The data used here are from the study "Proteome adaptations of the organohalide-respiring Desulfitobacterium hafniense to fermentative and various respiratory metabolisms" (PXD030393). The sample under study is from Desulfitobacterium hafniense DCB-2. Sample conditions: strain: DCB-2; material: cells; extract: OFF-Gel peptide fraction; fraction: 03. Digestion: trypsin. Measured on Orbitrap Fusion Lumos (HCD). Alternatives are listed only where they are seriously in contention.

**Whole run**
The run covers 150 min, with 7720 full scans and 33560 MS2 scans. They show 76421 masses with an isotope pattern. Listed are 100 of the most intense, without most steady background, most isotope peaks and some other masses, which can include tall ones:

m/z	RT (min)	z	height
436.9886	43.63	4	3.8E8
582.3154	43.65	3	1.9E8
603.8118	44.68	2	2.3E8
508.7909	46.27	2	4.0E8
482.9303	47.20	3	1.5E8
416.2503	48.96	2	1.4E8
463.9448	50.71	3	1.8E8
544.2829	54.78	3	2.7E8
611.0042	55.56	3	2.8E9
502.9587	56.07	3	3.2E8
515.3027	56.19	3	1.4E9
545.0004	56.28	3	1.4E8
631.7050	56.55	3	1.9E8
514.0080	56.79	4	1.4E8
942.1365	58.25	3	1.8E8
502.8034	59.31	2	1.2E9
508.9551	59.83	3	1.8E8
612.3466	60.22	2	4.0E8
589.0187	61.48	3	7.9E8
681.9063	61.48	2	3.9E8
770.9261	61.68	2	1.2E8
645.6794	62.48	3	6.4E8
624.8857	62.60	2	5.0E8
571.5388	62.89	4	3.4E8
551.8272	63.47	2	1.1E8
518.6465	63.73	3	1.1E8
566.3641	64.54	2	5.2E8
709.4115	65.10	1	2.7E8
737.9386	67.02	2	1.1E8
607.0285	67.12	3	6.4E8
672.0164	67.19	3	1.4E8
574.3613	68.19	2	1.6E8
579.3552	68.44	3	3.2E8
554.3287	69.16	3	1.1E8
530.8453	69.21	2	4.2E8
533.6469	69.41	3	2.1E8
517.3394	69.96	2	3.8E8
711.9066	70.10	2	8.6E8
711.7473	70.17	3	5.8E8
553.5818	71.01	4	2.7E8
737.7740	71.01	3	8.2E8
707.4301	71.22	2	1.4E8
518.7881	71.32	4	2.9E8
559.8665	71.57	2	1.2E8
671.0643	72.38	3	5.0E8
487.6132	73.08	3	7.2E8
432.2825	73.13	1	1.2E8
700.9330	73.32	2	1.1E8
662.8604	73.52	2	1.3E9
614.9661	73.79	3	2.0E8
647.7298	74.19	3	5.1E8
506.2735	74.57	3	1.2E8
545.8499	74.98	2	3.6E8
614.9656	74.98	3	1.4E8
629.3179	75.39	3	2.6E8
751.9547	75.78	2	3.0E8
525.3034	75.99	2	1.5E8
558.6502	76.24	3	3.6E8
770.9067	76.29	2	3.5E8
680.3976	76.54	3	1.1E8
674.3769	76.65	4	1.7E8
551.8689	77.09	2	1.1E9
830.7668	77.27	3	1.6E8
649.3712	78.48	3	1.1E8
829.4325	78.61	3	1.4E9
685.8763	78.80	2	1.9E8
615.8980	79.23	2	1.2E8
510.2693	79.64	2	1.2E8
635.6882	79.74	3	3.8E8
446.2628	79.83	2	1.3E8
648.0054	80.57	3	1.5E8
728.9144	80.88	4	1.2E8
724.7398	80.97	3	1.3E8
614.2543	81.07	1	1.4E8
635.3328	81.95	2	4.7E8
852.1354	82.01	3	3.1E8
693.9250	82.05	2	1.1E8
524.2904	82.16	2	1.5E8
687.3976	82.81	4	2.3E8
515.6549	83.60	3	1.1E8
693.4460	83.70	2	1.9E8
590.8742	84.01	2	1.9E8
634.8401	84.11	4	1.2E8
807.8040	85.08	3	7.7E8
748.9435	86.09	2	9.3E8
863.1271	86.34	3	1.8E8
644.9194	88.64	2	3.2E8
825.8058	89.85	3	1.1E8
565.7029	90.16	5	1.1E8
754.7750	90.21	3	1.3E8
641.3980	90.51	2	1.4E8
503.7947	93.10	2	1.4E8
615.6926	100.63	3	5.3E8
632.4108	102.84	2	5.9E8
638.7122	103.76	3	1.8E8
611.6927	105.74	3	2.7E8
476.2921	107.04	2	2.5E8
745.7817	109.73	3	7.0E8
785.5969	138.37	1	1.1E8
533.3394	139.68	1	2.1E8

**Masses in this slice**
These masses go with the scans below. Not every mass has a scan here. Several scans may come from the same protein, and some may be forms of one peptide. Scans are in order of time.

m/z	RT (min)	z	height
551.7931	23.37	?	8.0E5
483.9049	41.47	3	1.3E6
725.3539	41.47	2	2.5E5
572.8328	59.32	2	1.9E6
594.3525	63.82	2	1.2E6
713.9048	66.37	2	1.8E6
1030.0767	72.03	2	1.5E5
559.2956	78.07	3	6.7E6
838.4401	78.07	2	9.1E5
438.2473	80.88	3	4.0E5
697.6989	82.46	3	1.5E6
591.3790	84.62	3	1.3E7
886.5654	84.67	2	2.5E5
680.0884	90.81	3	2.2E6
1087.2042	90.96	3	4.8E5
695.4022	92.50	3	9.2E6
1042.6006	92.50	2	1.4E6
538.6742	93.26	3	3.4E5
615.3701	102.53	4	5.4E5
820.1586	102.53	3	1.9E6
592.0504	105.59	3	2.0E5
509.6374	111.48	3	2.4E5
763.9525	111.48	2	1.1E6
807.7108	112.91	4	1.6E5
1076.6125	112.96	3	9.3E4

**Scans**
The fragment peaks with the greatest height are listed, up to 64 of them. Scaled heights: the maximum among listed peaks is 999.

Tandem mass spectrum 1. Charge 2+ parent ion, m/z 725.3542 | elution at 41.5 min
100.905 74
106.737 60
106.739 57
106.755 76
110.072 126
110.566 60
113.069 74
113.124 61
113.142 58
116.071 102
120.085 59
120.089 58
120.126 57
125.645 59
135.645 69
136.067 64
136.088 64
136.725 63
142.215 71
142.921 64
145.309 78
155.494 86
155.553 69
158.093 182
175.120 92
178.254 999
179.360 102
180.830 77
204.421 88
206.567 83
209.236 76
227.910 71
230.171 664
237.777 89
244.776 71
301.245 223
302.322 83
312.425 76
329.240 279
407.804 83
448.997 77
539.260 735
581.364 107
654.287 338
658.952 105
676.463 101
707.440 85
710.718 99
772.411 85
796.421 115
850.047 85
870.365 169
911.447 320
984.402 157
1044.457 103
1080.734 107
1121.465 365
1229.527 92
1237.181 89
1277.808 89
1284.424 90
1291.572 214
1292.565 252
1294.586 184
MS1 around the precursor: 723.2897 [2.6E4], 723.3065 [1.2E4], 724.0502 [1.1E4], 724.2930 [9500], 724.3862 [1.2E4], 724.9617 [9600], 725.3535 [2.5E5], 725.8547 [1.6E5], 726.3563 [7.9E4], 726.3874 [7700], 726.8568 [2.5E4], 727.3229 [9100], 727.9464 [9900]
Peaks accounted for: 110.072 immonium H, 158.093 y1-NH3, 175.120 y1, 230.171 tag ion, 301.245 a1, 329.240 b1, 539.260 y5, 654.287 y6, 796.421 b5, 870.365 y8, 911.447 b6, 984.402 y9, 1121.465 y10
Ranking:
- [+229.1629]-VHNTDDGYSGR (99%)

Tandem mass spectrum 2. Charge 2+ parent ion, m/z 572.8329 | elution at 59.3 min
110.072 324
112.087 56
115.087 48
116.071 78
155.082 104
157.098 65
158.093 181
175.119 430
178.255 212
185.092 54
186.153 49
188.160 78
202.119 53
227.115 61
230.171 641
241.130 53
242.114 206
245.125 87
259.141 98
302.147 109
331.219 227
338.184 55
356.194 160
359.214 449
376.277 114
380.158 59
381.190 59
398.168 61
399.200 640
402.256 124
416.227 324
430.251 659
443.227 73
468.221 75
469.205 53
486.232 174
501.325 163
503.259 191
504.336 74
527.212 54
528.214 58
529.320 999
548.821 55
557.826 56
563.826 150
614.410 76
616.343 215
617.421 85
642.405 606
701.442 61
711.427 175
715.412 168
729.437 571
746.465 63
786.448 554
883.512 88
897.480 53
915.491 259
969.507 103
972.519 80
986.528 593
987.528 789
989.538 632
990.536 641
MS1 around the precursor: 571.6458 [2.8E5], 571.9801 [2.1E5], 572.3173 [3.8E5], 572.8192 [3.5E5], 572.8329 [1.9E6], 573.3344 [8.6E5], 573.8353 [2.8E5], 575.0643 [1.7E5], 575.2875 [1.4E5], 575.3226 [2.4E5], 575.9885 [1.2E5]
Peaks accounted for: 112.087 immonium R-NH3, 155.082 internal-PG, 157.098 internal-SP-CO, 158.093 y1-NH3, 175.119 y1, 185.092 internal-SP, 230.171 tag ion, 242.114 internal-SPG, 245.125 y2-NH3, 302.147 y3-NH3, 331.219 a1, 359.214 b1, 399.200 y4-NH3, 402.256 a2, 416.227 y4, 430.251 b2, 486.232 y5-NH3, 501.325 a3, 503.259 y5, 529.320 b3, 563.826 parent-H2O²⁺, 614.410 a4, 616.343 y6, 642.405 b4, 701.442 a5, 711.427 b5-H2O, 715.412 y7, 729.437 b5, 786.448 y8, 883.512 b7
Ranking:
- [+229.1629]-EAVISPGSR (99%)

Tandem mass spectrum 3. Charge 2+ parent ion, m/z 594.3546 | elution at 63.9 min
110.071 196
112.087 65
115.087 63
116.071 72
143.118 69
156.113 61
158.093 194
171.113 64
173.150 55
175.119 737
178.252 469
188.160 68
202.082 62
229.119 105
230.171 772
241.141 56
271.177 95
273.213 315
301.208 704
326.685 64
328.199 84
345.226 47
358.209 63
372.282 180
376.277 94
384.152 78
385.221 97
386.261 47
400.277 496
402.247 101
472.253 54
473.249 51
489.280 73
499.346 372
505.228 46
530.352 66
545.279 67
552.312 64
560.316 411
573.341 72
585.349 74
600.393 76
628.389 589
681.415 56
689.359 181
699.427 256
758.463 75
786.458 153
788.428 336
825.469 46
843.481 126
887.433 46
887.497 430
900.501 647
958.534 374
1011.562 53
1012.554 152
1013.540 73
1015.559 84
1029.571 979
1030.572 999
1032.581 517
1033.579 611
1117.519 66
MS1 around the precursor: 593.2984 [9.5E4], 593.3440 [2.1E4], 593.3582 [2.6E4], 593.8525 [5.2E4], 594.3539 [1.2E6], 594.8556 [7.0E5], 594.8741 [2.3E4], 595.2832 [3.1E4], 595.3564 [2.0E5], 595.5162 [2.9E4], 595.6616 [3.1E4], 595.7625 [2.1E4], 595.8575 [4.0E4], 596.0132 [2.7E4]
Peaks accounted for: 112.087 immonium R-NH3, 143.118 internal-GI-CO, 158.093 y1-NH3, 171.113 internal-GI, 175.119 y1, 202.082 internal-SGG, 229.119 internal-VE, 230.171 tag ion, 271.177 y2-NH3, 273.213 a1, 301.208 b1, 328.199 y3-NH3, 345.226 y3, 372.282 a2, 385.221 y4-NH3, 400.277 b2, 402.247 y4, 472.253 y5-NH3, 489.280 y5, 499.346 b3, 560.316 y6, 585.349 parent-H2O²⁺, 600.393 a4, 628.389 b4, 681.415 b5-H2O, 689.359 y7, 699.427 b5, 758.463 a6, 786.458 b6, 788.428 y8, 825.469 b7-H2O, 843.481 b7, 887.497 y9, 900.501 b8
Ranking:
- [+229.1629]-AVVEASGGIR (99%)

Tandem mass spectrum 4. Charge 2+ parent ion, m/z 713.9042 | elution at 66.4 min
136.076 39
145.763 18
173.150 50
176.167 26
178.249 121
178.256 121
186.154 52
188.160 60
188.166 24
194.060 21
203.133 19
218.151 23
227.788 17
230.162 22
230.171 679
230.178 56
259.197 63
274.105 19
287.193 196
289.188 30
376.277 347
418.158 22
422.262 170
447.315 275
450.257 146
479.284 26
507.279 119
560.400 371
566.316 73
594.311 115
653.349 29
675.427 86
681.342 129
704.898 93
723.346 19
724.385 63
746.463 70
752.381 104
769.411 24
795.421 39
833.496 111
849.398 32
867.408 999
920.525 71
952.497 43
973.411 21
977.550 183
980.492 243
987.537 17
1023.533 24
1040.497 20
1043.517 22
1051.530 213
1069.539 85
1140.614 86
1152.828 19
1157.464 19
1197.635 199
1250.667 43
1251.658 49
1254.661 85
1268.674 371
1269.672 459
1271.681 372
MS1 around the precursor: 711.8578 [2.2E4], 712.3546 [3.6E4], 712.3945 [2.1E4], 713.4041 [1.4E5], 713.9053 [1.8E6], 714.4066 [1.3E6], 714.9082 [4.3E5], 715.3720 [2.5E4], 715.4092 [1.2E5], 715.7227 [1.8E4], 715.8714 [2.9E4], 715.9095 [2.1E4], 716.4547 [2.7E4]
Peaks accounted for: 136.076 immonium Y, 230.171 tag ion, 259.197 a1, 274.105 internal-SAD, 287.193 b1, 376.277 y1, 422.262 a2, 447.315 y2, 450.257 b2, 479.284 a3, 507.279 b3, 560.400 y3, 566.316 a4, 594.311 b4, 653.349 a5, 675.427 y4, 681.342 b5, 704.898 parent-H2O²⁺, 724.385 a6, 746.463 y5, 752.381 b6, 833.496 y6, 849.398 b7-H2O, 867.408 b7, 920.525 y7, 952.497 a8, 977.550 y8, 980.492 b8, 1023.533 a9, 1051.530 b9, 1140.614 y9
Ranking:
- [+229.1629]-GYGSSADIAK[+229.1629] (99%)

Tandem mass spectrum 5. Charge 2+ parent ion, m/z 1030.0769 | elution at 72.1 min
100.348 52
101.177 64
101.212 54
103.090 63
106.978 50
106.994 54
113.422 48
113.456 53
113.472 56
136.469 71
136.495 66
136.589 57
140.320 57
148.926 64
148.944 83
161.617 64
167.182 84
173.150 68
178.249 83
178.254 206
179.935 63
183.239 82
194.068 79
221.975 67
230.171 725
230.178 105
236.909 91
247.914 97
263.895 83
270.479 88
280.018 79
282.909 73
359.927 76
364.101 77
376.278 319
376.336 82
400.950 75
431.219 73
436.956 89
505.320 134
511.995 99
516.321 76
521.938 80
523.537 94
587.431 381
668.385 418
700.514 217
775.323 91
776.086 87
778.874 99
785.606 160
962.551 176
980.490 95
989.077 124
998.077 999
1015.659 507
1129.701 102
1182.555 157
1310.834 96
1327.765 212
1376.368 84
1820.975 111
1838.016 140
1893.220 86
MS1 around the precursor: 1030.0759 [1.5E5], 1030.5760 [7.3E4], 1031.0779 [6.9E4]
Peaks accounted for: 230.171 tag ion, 376.278 y1, 505.320 y2, 587.431 b1, 668.385 y3, 700.514 b2, 785.606 a3, 980.490 y6-CH4SO, 998.077 parent-CH4SO²⁺, 1015.659 b5, 1129.701 b6, 1182.555 y8-CH4SO, 1327.765 b8-CH4SO
Ranking:
- [+229.1629]-K[+229.1629]LISDNM[+15.9949]DYEK[+229.1629] (99%)

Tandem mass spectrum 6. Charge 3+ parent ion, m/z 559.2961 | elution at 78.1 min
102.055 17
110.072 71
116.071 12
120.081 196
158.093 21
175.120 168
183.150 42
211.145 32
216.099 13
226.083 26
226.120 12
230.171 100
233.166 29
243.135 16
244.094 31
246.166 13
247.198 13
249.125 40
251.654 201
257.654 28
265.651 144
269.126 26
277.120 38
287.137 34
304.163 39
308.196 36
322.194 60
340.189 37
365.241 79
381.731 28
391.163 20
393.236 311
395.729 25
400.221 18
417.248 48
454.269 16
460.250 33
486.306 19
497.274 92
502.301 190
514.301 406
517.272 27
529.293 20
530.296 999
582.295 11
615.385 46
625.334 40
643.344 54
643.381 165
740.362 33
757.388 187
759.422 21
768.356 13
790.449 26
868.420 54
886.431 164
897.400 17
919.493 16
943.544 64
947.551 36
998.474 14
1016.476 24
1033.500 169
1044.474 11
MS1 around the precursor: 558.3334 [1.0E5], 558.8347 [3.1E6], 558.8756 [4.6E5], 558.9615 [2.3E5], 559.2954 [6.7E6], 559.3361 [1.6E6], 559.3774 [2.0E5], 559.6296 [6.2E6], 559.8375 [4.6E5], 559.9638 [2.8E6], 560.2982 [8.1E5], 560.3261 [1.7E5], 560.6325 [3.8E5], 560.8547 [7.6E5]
Peaks accounted for: 102.055 immonium E, 110.072 immonium H, 120.081 immonium F, 158.093 y1-NH3, 175.120 y1, 183.150 internal-PL-CO, 211.145 internal-PL, 216.099 internal-EN-CO, 226.083 internal-EN-H2O, 230.171 tag ion, 243.135 internal-LE, 244.094 internal-EN, 249.125 internal-FE-CO, 257.654 y4²⁺, 265.651 b2²⁺, 277.120 internal-FE, 287.137 y2-NH3, 304.163 y2, 322.194 b3²⁺, 340.189 internal-EPL, 365.241 a1, 391.163 internal-FEN, 393.236 b1, 395.729 b4²⁺, 400.221 y3-NH3, 417.248 y3, 460.250 b5²⁺, 497.274 y4-NH3, 502.301 a2, 514.301 y4, 517.272 b6²⁺, 530.296 b2, 615.385 a3, 625.334 y5-H2O, 643.344 y5, 643.381 b3, 740.362 y6-NH3, 757.388 y6, 790.449 b4, 868.420 y7-H2O, 886.431 y7, 919.493 b5, 1016.476 y8-NH3, 1033.500 y8
Ranking:
- [+229.1629]-YHIFENEPLER (99%)

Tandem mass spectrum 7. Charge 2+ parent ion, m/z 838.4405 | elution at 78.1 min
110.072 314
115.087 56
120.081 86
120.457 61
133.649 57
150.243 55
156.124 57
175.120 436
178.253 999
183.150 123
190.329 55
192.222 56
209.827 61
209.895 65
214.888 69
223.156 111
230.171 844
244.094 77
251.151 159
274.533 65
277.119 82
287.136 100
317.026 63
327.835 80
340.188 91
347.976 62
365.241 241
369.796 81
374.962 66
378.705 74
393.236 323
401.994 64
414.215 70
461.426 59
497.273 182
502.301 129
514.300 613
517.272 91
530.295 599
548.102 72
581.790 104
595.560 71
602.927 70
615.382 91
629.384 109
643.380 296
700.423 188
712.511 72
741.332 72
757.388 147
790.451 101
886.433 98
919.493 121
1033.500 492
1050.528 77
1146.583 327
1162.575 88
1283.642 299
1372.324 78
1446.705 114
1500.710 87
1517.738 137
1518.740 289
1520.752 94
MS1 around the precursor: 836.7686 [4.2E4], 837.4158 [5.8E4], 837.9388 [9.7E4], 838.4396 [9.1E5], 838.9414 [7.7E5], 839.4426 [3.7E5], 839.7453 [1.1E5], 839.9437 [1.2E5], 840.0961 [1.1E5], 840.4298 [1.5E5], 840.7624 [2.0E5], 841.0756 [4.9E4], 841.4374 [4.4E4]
The same neutral mass as scan 6, in a different charge state and at about the same time. The peaks in common include that scan's b4, b5, b6²⁺, y1, y4, y6, y7 and y8.
Peaks accounted for: 110.072 immonium H, 120.081 immonium F, 175.120 y1, 223.156 internal-HI-CO, 230.171 tag ion, 244.094 internal-EN, 251.151 internal-HI, 277.119 internal-FE, 287.136 y2-NH3, 340.188 internal-EPL, 365.241 a1, 393.236 b1, 497.273 y4-NH3, 502.301 a2, 514.300 y4, 517.272 b6²⁺, 530.295 b2, 581.790 b7²⁺, 615.382 a3, 643.380 b3, 757.388 y6, 790.451 b4, 886.433 y7, 919.493 b5, 1033.500 y8, 1146.583 y9, 1162.575 b7, 1283.642 y10
Ranking:
- [+229.1629]-YHIFENEPLER (99%)

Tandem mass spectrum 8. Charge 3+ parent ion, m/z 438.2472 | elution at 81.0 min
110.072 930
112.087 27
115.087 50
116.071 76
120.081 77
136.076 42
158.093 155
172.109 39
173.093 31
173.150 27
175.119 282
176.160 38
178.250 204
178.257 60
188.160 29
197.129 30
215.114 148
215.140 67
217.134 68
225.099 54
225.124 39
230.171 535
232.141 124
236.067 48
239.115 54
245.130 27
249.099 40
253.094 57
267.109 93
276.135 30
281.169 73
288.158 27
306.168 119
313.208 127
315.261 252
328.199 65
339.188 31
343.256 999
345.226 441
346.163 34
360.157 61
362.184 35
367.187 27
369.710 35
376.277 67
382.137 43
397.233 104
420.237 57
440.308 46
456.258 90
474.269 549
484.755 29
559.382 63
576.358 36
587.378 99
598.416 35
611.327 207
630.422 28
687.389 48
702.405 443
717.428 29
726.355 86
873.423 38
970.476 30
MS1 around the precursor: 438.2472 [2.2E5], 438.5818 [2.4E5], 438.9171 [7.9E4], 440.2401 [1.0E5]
Peaks accounted for: 110.072 immonium H, 112.087 immonium R-NH3, 120.081 immonium F, 158.093 y1-NH3, 175.119 y1, 215.114 y2-NH3, 217.134 internal-PF-CO, 225.099 internal-DH-CO, 230.171 tag ion, 232.141 y2, 239.115 internal-HE-CO, 245.130 internal-PF, 249.099 internal-HE-H2O, 253.094 internal-DH, 267.109 internal-HE, 306.168 y5²⁺, 315.261 a1, 328.199 y3-NH3, 343.256 b1, 345.226 y3, 360.157 internal-PFD, 382.137 internal-DHE, 420.237 b5²⁺, 440.308 b2, 456.258 y4-H2O, 474.269 y4, 484.755 b6²⁺, 559.382 a3, 587.378 b3, 611.327 y5, 702.405 b4, 726.355 y6, 873.423 y7, 970.476 y8
Ranking:
- [+229.1629]-LPFDHELGR (99%)

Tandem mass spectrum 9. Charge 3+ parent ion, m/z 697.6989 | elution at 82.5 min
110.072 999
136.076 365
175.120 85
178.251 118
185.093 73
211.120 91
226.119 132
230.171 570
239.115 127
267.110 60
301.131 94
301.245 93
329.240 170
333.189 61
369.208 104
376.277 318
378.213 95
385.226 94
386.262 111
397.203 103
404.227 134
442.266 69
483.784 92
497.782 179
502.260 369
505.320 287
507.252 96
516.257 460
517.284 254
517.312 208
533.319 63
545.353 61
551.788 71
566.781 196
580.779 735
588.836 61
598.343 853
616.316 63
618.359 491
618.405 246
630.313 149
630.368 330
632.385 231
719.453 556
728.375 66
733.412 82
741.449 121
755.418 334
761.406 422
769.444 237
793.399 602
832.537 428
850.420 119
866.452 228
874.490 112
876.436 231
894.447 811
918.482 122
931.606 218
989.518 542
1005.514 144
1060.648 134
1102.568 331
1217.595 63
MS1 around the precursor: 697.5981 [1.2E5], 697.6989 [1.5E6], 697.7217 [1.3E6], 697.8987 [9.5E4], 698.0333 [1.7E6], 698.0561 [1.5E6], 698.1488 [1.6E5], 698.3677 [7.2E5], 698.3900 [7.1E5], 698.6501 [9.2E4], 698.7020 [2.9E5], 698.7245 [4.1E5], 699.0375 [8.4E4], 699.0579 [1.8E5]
Peaks accounted for: 110.072 immonium H, 136.076 immonium Y, 175.120 y1, 230.171 tag ion, 301.245 a1, 329.240 b1, 333.189 y3, 369.208 y7-H2O²⁺, 378.213 y7²⁺, 386.262 b2, 404.227 y4, 517.312 y5, 551.788 y10²⁺, 598.343 b4, 618.359 y6, 733.412 a5, 755.418 y7, 761.406 b5, 874.490 b6, 918.482 y8, 989.518 b7, 1005.514 y9, 1102.568 y10, 1217.595 y11
Ranking:
- [+229.1629]-VGPDYIDPSYHTLATGR (99%)

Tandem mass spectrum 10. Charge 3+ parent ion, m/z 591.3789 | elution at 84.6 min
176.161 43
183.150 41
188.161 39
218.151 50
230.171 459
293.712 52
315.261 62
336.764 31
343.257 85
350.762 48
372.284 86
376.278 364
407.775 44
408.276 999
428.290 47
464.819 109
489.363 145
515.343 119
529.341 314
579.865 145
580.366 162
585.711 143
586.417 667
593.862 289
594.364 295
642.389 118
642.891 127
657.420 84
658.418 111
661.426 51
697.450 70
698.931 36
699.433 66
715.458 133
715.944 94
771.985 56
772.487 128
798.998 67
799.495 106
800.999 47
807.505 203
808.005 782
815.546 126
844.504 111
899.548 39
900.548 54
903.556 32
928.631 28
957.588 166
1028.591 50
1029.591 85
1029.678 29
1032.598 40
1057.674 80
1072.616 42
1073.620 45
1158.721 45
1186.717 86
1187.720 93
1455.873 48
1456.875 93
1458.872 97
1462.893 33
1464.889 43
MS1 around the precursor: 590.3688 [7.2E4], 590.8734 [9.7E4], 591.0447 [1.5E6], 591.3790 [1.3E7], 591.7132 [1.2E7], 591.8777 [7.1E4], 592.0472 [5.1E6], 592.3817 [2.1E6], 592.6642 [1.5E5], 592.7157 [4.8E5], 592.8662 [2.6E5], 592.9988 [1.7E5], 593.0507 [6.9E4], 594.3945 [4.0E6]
Peaks accounted for: 230.171 tag ion, 293.712 y3²⁺, 315.261 a1, 343.257 b1, 350.762 b2²⁺, 376.278 y1, 408.276 b3²⁺, 464.819 b4²⁺, 489.363 y2, 529.341 b5²⁺, 586.417 y3, 593.862 b6²⁺, 594.364 b6²⁺ isotope, 642.389 b7²⁺, 642.891 b7²⁺ isotope, 697.450 y4-H2O, 698.931 b8²⁺, 715.458 y4, 815.546 b3, 844.504 y5, 928.631 b4, 957.588 y6, 1029.678 a5, 1057.674 b5, 1072.616 y7, 1073.620 y7 isotope, 1158.721 a6, 1186.717 b6, 1187.720 b6 isotope
Ranking:
- [+229.1629]-LK[+229.1629]DIEEPLK[+229.1629] (99%)

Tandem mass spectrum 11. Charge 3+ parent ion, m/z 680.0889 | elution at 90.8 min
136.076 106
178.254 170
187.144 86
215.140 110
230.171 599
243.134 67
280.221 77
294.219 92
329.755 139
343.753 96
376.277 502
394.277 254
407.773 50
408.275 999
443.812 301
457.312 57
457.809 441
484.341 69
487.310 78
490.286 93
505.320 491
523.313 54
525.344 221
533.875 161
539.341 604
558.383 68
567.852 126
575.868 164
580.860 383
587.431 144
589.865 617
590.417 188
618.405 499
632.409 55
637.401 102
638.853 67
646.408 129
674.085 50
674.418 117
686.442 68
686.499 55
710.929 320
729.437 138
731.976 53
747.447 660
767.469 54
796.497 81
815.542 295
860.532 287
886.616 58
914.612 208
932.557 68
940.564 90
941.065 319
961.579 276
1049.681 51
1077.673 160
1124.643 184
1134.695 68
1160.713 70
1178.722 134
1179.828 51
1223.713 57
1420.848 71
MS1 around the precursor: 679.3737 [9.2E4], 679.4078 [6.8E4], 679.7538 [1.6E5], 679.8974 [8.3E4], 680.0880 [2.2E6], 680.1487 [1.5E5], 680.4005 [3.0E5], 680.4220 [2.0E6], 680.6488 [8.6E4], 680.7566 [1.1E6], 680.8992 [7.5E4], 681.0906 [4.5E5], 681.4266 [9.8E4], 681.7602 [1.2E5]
Peaks accounted for: 136.076 immonium Y, 187.144 internal-TI-CO, 215.140 internal-TI, 230.171 tag ion, 243.134 internal-IE, 294.219 b1²⁺, 343.753 b2²⁺, 376.277 y1, 408.275 b3²⁺, 457.809 b4²⁺, 487.310 y2-H2O, 505.320 y2, 539.341 b5²⁺, 580.860 b6-H2O²⁺, 587.431 b1, 589.865 b6²⁺, 618.405 y3, 637.401 b7-H2O²⁺, 646.408 b7²⁺, 674.085 parent-H2O³⁺, 674.418 parent-NH3³⁺, 686.499 b2, 710.929 b8²⁺, 729.437 y4-H2O, 747.447 y4, 767.469 b9²⁺, 815.542 b3, 860.532 y5, 886.616 a4, 914.612 b4, 961.579 y6, 1049.681 a5, 1077.673 b5, 1124.643 y7, 1160.713 b6-H2O, 1178.722 b6, 1223.713 y8, 1420.848 b8
Ranking:
- [+229.1629]-K[+229.1629]VEVYTIELEK[+229.1629] (99%)

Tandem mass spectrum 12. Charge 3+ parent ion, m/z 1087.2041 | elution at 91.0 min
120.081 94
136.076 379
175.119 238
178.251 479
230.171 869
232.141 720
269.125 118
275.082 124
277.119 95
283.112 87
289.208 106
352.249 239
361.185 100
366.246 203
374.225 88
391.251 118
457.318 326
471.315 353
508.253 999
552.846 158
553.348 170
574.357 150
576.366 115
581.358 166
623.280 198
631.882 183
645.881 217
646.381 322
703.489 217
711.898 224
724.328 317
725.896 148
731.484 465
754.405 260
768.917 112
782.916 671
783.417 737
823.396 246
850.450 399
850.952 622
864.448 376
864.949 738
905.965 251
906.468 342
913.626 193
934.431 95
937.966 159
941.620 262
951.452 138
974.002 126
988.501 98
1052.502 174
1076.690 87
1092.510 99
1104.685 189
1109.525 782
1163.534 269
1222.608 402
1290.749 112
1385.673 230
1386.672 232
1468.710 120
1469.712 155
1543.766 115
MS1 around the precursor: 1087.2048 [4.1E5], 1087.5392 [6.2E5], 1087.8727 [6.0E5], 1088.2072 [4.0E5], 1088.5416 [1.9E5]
Peaks accounted for: 120.081 immonium F, 136.076 immonium Y, 175.119 y1, 230.171 tag ion, 232.141 y2, 275.082 internal-C[+57.0215]GG, 277.119 internal-FE, 289.208 a1, 361.185 y3, 366.246 b3²⁺, 374.225 b2, 471.315 b5²⁺, 508.253 y4, 552.846 b6²⁺, 553.348 b6²⁺ isotope, 581.358 b7²⁺, 623.280 y5, 645.881 b8²⁺, 646.381 b8²⁺ isotope, 703.489 a3, 724.328 y6, 725.896 b9²⁺, 731.484 b3, 754.405 b10²⁺, 782.916 b11²⁺, 783.417 b11²⁺ isotope, 823.396 y7, 864.448 b12²⁺, 864.949 b12²⁺ isotope, 913.626 a5, 934.431 y8-NH3, 937.966 b13²⁺, 941.620 b5, 951.452 y8, 1052.502 y9, 1076.690 a6, 1104.685 b6, 1109.525 y10, 1222.608 y11, 1290.749 b8, 1385.673 y12, 1386.672 y12 isotope, 1468.710 y13-CH4SO, 1469.712 y13-CH4SO isotope
Ranking:
- [+229.1629]-SGK[+229.1629]PIYGEC[+57.0215]GGYM[+15.9949]YLGTQVTDFEGR (99%)

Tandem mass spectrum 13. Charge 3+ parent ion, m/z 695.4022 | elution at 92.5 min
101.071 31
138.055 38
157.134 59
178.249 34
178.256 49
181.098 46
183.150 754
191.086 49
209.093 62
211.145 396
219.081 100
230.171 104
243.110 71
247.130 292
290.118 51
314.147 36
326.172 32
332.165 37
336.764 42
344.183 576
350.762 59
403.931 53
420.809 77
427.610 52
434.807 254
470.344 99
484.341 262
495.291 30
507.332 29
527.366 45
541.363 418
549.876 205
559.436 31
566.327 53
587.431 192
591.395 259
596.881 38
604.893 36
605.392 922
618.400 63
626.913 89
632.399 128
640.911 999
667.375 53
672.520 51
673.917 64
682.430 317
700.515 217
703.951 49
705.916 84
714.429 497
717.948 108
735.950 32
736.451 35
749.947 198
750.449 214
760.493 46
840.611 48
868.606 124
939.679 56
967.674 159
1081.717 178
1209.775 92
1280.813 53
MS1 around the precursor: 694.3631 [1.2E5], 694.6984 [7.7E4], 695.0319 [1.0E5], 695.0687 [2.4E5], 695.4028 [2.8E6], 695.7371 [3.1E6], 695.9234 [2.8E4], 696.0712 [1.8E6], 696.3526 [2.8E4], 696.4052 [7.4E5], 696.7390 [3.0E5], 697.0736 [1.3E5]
Peaks accounted for: 101.071 immonium Q, 183.150 internal-LP-CO, 191.086 internal-AM[+15.9949]-CO, 211.145 internal-LP, 219.081 internal-AM[+15.9949], 230.171 tag ion, 243.110 internal-NQ, 247.130 y2, 290.118 internal-AM[+15.9949]A, 314.147 internal-NQA, 326.172 y3-H2O, 332.165 internal-M[+15.9949]AI, 344.183 y3, 350.762 b2²⁺, 434.807 b4²⁺, 484.341 b5²⁺, 541.363 b6²⁺, 559.436 a1, 587.431 b1, 596.881 b7-NH3²⁺, 605.392 b7²⁺, 632.399 b8-NH3²⁺, 640.911 b8²⁺, 672.520 a2, 700.515 b2, 705.916 b9-NH3²⁺, 714.429 b9²⁺, 749.947 b10²⁺, 750.449 b10²⁺ isotope, 840.611 a4, 868.606 b4, 939.679 a5, 967.674 b5, 1081.717 b6, 1209.775 b7, 1280.813 b8
Ranking:
- [+229.1629]-K[+229.1629]LPAVNQAM[+15.9949]AIEPLD (99%)

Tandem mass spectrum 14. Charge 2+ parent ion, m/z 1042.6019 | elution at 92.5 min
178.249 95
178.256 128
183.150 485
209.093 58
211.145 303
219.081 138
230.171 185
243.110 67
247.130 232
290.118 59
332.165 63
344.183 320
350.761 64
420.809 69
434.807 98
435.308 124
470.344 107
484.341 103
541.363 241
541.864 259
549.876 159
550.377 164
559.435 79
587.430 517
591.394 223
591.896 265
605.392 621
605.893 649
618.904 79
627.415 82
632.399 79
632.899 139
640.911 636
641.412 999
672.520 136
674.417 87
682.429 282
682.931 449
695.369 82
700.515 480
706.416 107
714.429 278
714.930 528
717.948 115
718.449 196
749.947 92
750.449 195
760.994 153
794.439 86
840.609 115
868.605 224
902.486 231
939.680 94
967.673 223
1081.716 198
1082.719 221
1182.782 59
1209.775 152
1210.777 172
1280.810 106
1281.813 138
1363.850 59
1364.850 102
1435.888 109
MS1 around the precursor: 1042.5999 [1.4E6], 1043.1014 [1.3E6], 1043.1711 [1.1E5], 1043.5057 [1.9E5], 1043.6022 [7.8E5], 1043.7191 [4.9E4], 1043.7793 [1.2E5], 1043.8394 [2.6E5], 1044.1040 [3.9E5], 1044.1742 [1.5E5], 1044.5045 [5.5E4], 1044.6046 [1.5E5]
The same neutral mass as scan 13, at another charge and at about the same time. Recurring here: that scan's b7, b7²⁺, b8, b8²⁺, b9²⁺, b10²⁺, y2 and y3.
Peaks accounted for: 230.171 tag ion, 247.130 y2, 290.118 internal-AM[+15.9949]A, 332.165 internal-M[+15.9949]AI, 344.183 y3, 559.435 a1, 587.430 b1, 605.392 b7²⁺, 605.893 b7²⁺ isotope, 632.399 b8-NH3²⁺, 640.911 b8²⁺, 641.412 b8²⁺ isotope, 672.520 a2, 700.515 b2, 714.429 b9²⁺, 749.947 b10²⁺, 840.609 a4, 868.605 b4, 939.680 a5, 967.673 b5, 1081.716 b6, 1082.719 b6 isotope, 1209.775 b7, 1210.777 b7 isotope, 1280.810 b8, 1281.813 b8 isotope, 1363.850 b9-CH4SO
Ranking:
- [+229.1629]-K[+229.1629]LPAVNQAM[+15.9949]AIEPLD (99%)

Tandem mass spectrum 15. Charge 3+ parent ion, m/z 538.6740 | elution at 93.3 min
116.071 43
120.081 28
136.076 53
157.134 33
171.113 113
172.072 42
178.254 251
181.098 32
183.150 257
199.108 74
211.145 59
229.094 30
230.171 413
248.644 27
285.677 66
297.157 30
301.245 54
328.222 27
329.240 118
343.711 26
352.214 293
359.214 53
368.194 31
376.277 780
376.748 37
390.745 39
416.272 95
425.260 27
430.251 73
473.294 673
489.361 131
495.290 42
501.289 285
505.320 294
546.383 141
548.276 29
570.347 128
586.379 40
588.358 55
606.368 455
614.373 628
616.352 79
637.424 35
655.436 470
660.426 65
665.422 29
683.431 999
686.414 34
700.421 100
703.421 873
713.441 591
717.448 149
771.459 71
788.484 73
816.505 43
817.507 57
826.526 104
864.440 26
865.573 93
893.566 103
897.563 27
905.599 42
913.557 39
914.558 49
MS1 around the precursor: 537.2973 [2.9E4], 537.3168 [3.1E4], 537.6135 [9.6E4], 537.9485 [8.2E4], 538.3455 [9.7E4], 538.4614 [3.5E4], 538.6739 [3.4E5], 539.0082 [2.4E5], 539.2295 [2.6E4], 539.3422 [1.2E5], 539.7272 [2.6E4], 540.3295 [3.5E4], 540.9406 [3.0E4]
Peaks accounted for: 229.094 internal-GNG, 230.171 tag ion, 359.214 b1, 376.277 y1, 430.251 b2, 473.294 a3, 489.361 y2, 501.289 b3, 546.383 y3, 586.379 a4, 614.373 b4, 660.426 y4, 700.421 y5-NH3, 713.441 b5, 717.448 y5, 771.459 y6-NH3, 788.484 y6, 826.526 b6, 897.563 b7
Ranking:
- [+229.1629]-EAALVLAGNGIK[+229.1629] (99%)

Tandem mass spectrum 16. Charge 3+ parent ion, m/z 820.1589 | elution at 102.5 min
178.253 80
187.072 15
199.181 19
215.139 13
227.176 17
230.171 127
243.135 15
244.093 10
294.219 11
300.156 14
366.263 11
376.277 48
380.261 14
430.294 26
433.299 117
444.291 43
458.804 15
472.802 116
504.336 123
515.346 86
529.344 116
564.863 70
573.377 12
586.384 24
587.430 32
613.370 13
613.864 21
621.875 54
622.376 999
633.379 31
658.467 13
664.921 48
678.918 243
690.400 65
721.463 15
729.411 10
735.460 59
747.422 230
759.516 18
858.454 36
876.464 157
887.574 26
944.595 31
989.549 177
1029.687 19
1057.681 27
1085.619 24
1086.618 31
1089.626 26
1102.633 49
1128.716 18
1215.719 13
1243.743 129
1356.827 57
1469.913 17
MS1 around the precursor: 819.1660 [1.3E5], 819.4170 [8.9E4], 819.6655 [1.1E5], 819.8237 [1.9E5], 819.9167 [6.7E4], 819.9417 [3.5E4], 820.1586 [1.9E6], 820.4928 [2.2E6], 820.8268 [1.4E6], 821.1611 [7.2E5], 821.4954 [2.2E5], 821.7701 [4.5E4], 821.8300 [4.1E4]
Peaks accounted for: 187.072 internal-AD, 199.181 internal-LI-CO, 215.139 internal-LE-CO, 227.176 internal-LI, 230.171 tag ion, 243.135 internal-LE, 244.093 internal-EGG, 294.219 b1²⁺, 300.156 internal-LAD, 376.277 y1, 380.261 b3²⁺, 433.299 y2, 444.291 b4²⁺, 472.802 b5²⁺, 504.336 y3, 529.344 b6²⁺, 564.863 b7²⁺, 587.430 b1, 613.370 b8-H2O²⁺, 613.864 b8-NH3²⁺, 622.376 b8²⁺, 633.379 y4, 658.467 b2, 678.918 b9²⁺, 690.400 y5, 729.411 y6-H2O, 735.460 b10²⁺, 747.422 y6, 759.516 b3, 858.454 y7-H2O, 876.464 y7, 887.574 b4, 944.595 b5, 989.549 y8, 1029.687 a6, 1057.681 b6, 1102.633 y9, 1128.716 b7, 1215.719 y10, 1243.743 b8, 1356.827 b9, 1469.913 b10
Ranking:
- [+229.1629]-K[+229.1629]ATQGLADLILEGGEAGK[+229.1629] (99%)

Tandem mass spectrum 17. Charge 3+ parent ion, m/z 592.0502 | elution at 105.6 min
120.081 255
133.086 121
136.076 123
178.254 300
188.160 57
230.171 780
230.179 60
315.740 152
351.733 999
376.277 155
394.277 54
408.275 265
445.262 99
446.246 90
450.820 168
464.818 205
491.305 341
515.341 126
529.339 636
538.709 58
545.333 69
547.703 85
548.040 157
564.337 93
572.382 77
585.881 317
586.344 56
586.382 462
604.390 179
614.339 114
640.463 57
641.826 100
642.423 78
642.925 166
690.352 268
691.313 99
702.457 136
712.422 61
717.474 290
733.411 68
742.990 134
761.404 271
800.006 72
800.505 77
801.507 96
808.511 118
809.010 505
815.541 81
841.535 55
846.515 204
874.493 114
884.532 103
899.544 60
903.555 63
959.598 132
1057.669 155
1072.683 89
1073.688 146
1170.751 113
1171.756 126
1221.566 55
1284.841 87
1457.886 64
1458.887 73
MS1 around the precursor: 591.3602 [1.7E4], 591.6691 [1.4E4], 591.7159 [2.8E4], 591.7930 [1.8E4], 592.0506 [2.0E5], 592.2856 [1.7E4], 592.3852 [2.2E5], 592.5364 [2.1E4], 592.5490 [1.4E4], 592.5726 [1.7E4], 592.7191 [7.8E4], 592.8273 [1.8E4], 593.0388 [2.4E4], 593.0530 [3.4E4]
Peaks accounted for: 230.171 tag ion, 351.733 b2²⁺, 408.275 b3²⁺, 464.818 b4²⁺, 491.305 y2, 529.339 b5²⁺, 585.881 b6²⁺, 586.382 y3-H2O, 604.390 y3, 642.423 b7²⁺, 702.457 b2, 717.474 y4, 815.541 b3, 846.515 y5, 959.598 y6, 1057.669 b5, 1072.683 y7, 1170.751 b6, 1171.756 b6 isotope
Ranking:
- [+229.1629]-K[+229.1629]DLLELIK[+229.1629]D (99%)

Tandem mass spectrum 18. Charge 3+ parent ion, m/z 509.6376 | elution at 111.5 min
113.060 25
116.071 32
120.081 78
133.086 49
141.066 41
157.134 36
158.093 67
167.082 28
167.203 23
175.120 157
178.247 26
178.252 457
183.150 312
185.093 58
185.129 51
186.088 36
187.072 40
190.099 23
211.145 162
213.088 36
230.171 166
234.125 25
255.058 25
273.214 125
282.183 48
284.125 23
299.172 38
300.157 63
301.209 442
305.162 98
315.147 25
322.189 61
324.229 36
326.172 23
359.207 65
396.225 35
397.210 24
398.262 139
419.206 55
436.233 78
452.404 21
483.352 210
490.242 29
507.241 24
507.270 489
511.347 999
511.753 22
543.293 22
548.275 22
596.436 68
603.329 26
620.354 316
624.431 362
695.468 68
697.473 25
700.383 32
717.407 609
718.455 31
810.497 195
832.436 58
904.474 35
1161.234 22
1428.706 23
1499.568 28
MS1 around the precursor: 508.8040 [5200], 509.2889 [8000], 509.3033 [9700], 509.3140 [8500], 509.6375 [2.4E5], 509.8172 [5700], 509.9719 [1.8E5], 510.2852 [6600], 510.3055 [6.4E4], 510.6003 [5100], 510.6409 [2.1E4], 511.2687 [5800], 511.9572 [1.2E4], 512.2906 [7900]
Peaks accounted for: 120.081 immonium F, 157.134 internal-LA-CO, 158.093 y1-NH3, 175.120 y1, 183.150 internal-PL-CO, 185.093 internal-DP-CO, 185.129 internal-LA, 186.088 internal-AN, 187.072 internal-AD, 211.145 internal-PL, 213.088 internal-DP, 230.171 tag ion, 273.214 a1, 282.183 internal-PLA, 284.125 internal-ADP, 299.172 internal-LAN, 300.157 internal-LAD, 301.209 b1, 305.162 y2-NH3, 322.189 y2, 324.229 internal-PLL, 326.172 internal-DPL, 359.207 y6²⁺, 396.225 internal-PLAN, 397.210 internal-LADP, 398.262 b2, 419.206 y3-NH3, 436.233 y3, 483.352 a3, 490.242 y4-NH3, 507.270 y4, 511.347 b3, 543.293 internal-PLANF, 596.436 a4, 603.329 y5-NH3, 620.354 y5, 624.431 b4, 695.468 b5, 700.383 y6-NH3, 717.407 y6, 810.497 b6, 832.436 y7
Ranking:
- [+229.1629]-APLLADPLANFR (99%)

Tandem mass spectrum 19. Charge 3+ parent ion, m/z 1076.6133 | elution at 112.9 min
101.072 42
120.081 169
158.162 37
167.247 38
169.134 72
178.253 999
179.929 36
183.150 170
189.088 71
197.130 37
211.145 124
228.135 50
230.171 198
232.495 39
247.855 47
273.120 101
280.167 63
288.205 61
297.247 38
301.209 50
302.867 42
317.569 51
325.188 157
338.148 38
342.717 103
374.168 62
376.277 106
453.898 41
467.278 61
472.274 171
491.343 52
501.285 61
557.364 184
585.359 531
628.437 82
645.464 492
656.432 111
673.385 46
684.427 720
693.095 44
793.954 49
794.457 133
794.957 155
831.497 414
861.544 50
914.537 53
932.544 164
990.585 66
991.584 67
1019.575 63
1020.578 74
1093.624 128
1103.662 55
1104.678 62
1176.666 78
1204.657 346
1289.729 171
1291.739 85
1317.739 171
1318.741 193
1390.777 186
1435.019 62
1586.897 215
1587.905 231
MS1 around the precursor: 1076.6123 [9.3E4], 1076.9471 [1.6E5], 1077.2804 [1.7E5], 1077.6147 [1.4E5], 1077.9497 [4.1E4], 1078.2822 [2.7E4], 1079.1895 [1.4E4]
Peaks accounted for: 101.072 immonium Q, 120.081 immonium F, 169.134 internal-PV-CO, 183.150 internal-LP-CO, 189.088 internal-TS, 197.130 internal-PV, 211.145 internal-LP, 228.135 internal-NL, 230.171 tag ion, 273.120 internal-SGQ, 301.209 b1, 325.188 internal-PLN, 374.168 internal-TSGQ, 376.277 y1, 472.274 b3, 557.364 a4, 585.359 b4, 628.437 y3-NH3, 645.464 y3, 656.432 a5, 684.427 b5, 793.954 y12²⁺, 831.497 b6, 861.544 y5, 914.537 b7-H2O, 932.544 b7, 990.585 y6, 991.584 a8, 1019.575 b8, 1020.578 b8 isotope, 1103.662 y7, 1176.666 a10, 1204.657 b10, 1289.729 y9, 1317.739 b11, 1318.741 b11 isotope, 1390.777 y10, 1586.897 y12, 1587.905 y12 isotope
Ranking:
- [+229.1629]-AGNLVFTSGQLPLNPVTGELETDIRK[+229.1629] (99%)

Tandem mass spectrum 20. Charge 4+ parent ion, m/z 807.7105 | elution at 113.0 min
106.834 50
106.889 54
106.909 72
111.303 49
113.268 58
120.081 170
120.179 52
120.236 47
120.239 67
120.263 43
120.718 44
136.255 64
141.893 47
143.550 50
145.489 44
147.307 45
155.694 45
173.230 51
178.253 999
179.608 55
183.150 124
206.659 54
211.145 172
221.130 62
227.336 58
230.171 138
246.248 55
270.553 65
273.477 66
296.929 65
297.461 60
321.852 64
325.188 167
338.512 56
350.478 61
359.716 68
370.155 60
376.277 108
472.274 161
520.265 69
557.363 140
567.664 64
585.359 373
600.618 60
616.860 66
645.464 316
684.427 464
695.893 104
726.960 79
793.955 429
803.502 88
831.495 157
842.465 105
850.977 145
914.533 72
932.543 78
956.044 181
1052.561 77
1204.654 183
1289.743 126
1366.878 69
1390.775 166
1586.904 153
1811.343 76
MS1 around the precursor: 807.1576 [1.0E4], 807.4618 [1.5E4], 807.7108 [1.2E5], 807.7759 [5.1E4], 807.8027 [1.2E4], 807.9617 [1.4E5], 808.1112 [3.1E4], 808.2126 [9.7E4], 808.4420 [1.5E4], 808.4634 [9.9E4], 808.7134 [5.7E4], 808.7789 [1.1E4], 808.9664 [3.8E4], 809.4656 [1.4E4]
The same neutral mass as scan 19, at another charge and at about the same time. Shared peaks include that scan's b7, b10, y1, y3, y9, y10, y12 and y12²⁺.
Peaks accounted for: 120.081 immonium F, 183.150 internal-LP-CO, 211.145 internal-LP, 230.171 tag ion, 325.188 internal-PLN, 376.277 y1, 472.274 b3, 557.363 a4, 585.359 b4, 616.860 y8²⁺, 645.464 y3, 684.427 b5, 695.893 y10²⁺, 793.955 y12²⁺, 803.502 a6, 831.495 b6, 842.465 y13-NH3²⁺, 850.977 y13²⁺, 914.533 b7-H2O, 932.543 b7, 956.044 y15²⁺, 1204.654 b10, 1289.743 y9, 1390.775 y10, 1586.904 y12
Ranking:
- [+229.1629]-AGNLVFTSGQLPLNPVTGELETDIRK[+229.1629] (99%)

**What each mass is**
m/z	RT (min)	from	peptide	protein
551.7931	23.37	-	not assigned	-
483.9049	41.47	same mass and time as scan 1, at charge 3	[+229.1629]-VHNTDDGYSGR	menD
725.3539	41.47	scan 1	[+229.1629]-VHNTDDGYSGR	menD
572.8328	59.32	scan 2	[+229.1629]-EAVISPGSR	menD
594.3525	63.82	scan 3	[+229.1629]-AVVEASGGIR	Probable nicotinate-nucleotide pyrophosphorylase [carboxylating] (B8FZE3)
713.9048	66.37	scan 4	[+229.1629]-GYGSSADIAK[+229.1629]	cbiA
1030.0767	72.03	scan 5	[+229.1629]-K[+229.1629]LISDNM[+15.9949]DYEK[+229.1629]	atpB
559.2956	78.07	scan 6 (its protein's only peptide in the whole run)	[+229.1629]-YHIFENEPLER	Uncharacterized protein (B8G0S6) (rests on one peptide)
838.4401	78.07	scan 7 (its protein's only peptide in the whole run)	[+229.1629]-YHIFENEPLER	Uncharacterized protein (B8G0S6) (rests on one peptide)
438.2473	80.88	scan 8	[+229.1629]-LPFDHELGR	4Fe-4S ferredoxin iron-sulfur binding domain protein (B8FRA8)
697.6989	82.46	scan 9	[+229.1629]-VGPDYIDPSYHTLATGR	cbiA
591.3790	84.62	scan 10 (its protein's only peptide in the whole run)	[+229.1629]-LK[+229.1629]DIEEPLK[+229.1629]	Transcriptional regulator (B8FVQ5) (rests on one peptide)
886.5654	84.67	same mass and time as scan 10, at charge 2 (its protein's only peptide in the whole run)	[+229.1629]-LK[+229.1629]DIEEPLK[+229.1629]	Transcriptional regulator (B8FVQ5) (rests on one peptide)
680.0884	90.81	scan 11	[+229.1629]-K[+229.1629]VEVYTIELEK[+229.1629]	Transcriptional regulator, XRE family (B8FYC1)
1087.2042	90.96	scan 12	[+229.1629]-SGK[+229.1629]PIYGEC[+57.0215]GGYM[+15.9949]YLGTQVTDFEGR	cbiA
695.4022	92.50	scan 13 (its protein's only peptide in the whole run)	[+229.1629]-K[+229.1629]LPAVNQAM[+15.9949]AIEPLD	L-serine deaminase (B8FS64) (rests on one peptide)
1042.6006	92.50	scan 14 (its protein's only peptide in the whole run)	[+229.1629]-K[+229.1629]LPAVNQAM[+15.9949]AIEPLD	L-serine deaminase (B8FS64) (rests on one peptide)
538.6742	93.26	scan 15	[+229.1629]-EAALVLAGNGIK[+229.1629]	Phosphoglucomutase (B8FXC0)
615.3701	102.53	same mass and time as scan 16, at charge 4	[+229.1629]-K[+229.1629]ATQGLADLILEGGEAGK[+229.1629]	Phosphoglucomutase (B8FXC0)
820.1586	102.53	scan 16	[+229.1629]-K[+229.1629]ATQGLADLILEGGEAGK[+229.1629]	Phosphoglucomutase (B8FXC0)
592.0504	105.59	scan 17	[+229.1629]-K[+229.1629]DLLELIK[+229.1629]D	Phosphoglucomutase (B8FXC0)
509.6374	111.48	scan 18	[+229.1629]-APLLADPLANFR	menD
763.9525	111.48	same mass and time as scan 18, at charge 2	[+229.1629]-APLLADPLANFR	menD
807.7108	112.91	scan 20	[+229.1629]-AGNLVFTSGQLPLNPVTGELETDIRK[+229.1629]	Endoribonuclease L-PSP (B8G261)
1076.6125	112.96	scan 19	[+229.1629]-AGNLVFTSGQLPLNPVTGELETDIRK[+229.1629]	Endoribonuclease L-PSP (B8G261)

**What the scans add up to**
- Scans 1, 2 and 18: 3 peptides of 2-succinyl-5-enolpyruvyl-6-hydroxy-3-cyclohexene-1-carboxylate synthase (menD, B8FTY8). These scans cover residues 19-27, 235-246 and 332-342 of its 550 residues.
- Scans 4, 9 and 12: 3 peptides of Cobyrinate a,c-diamide synthase (cbiA, B8G244). These scans cover residues 43-59, 103-112 and 354-378 of its 488 residues.
- Scans 15, 16 and 17: 3 peptides of Phosphoglucomutase (Dhaf_2815, B8FXC0). These scans cover residues 65-82, 102-113 and 567-575 of its 575 residues.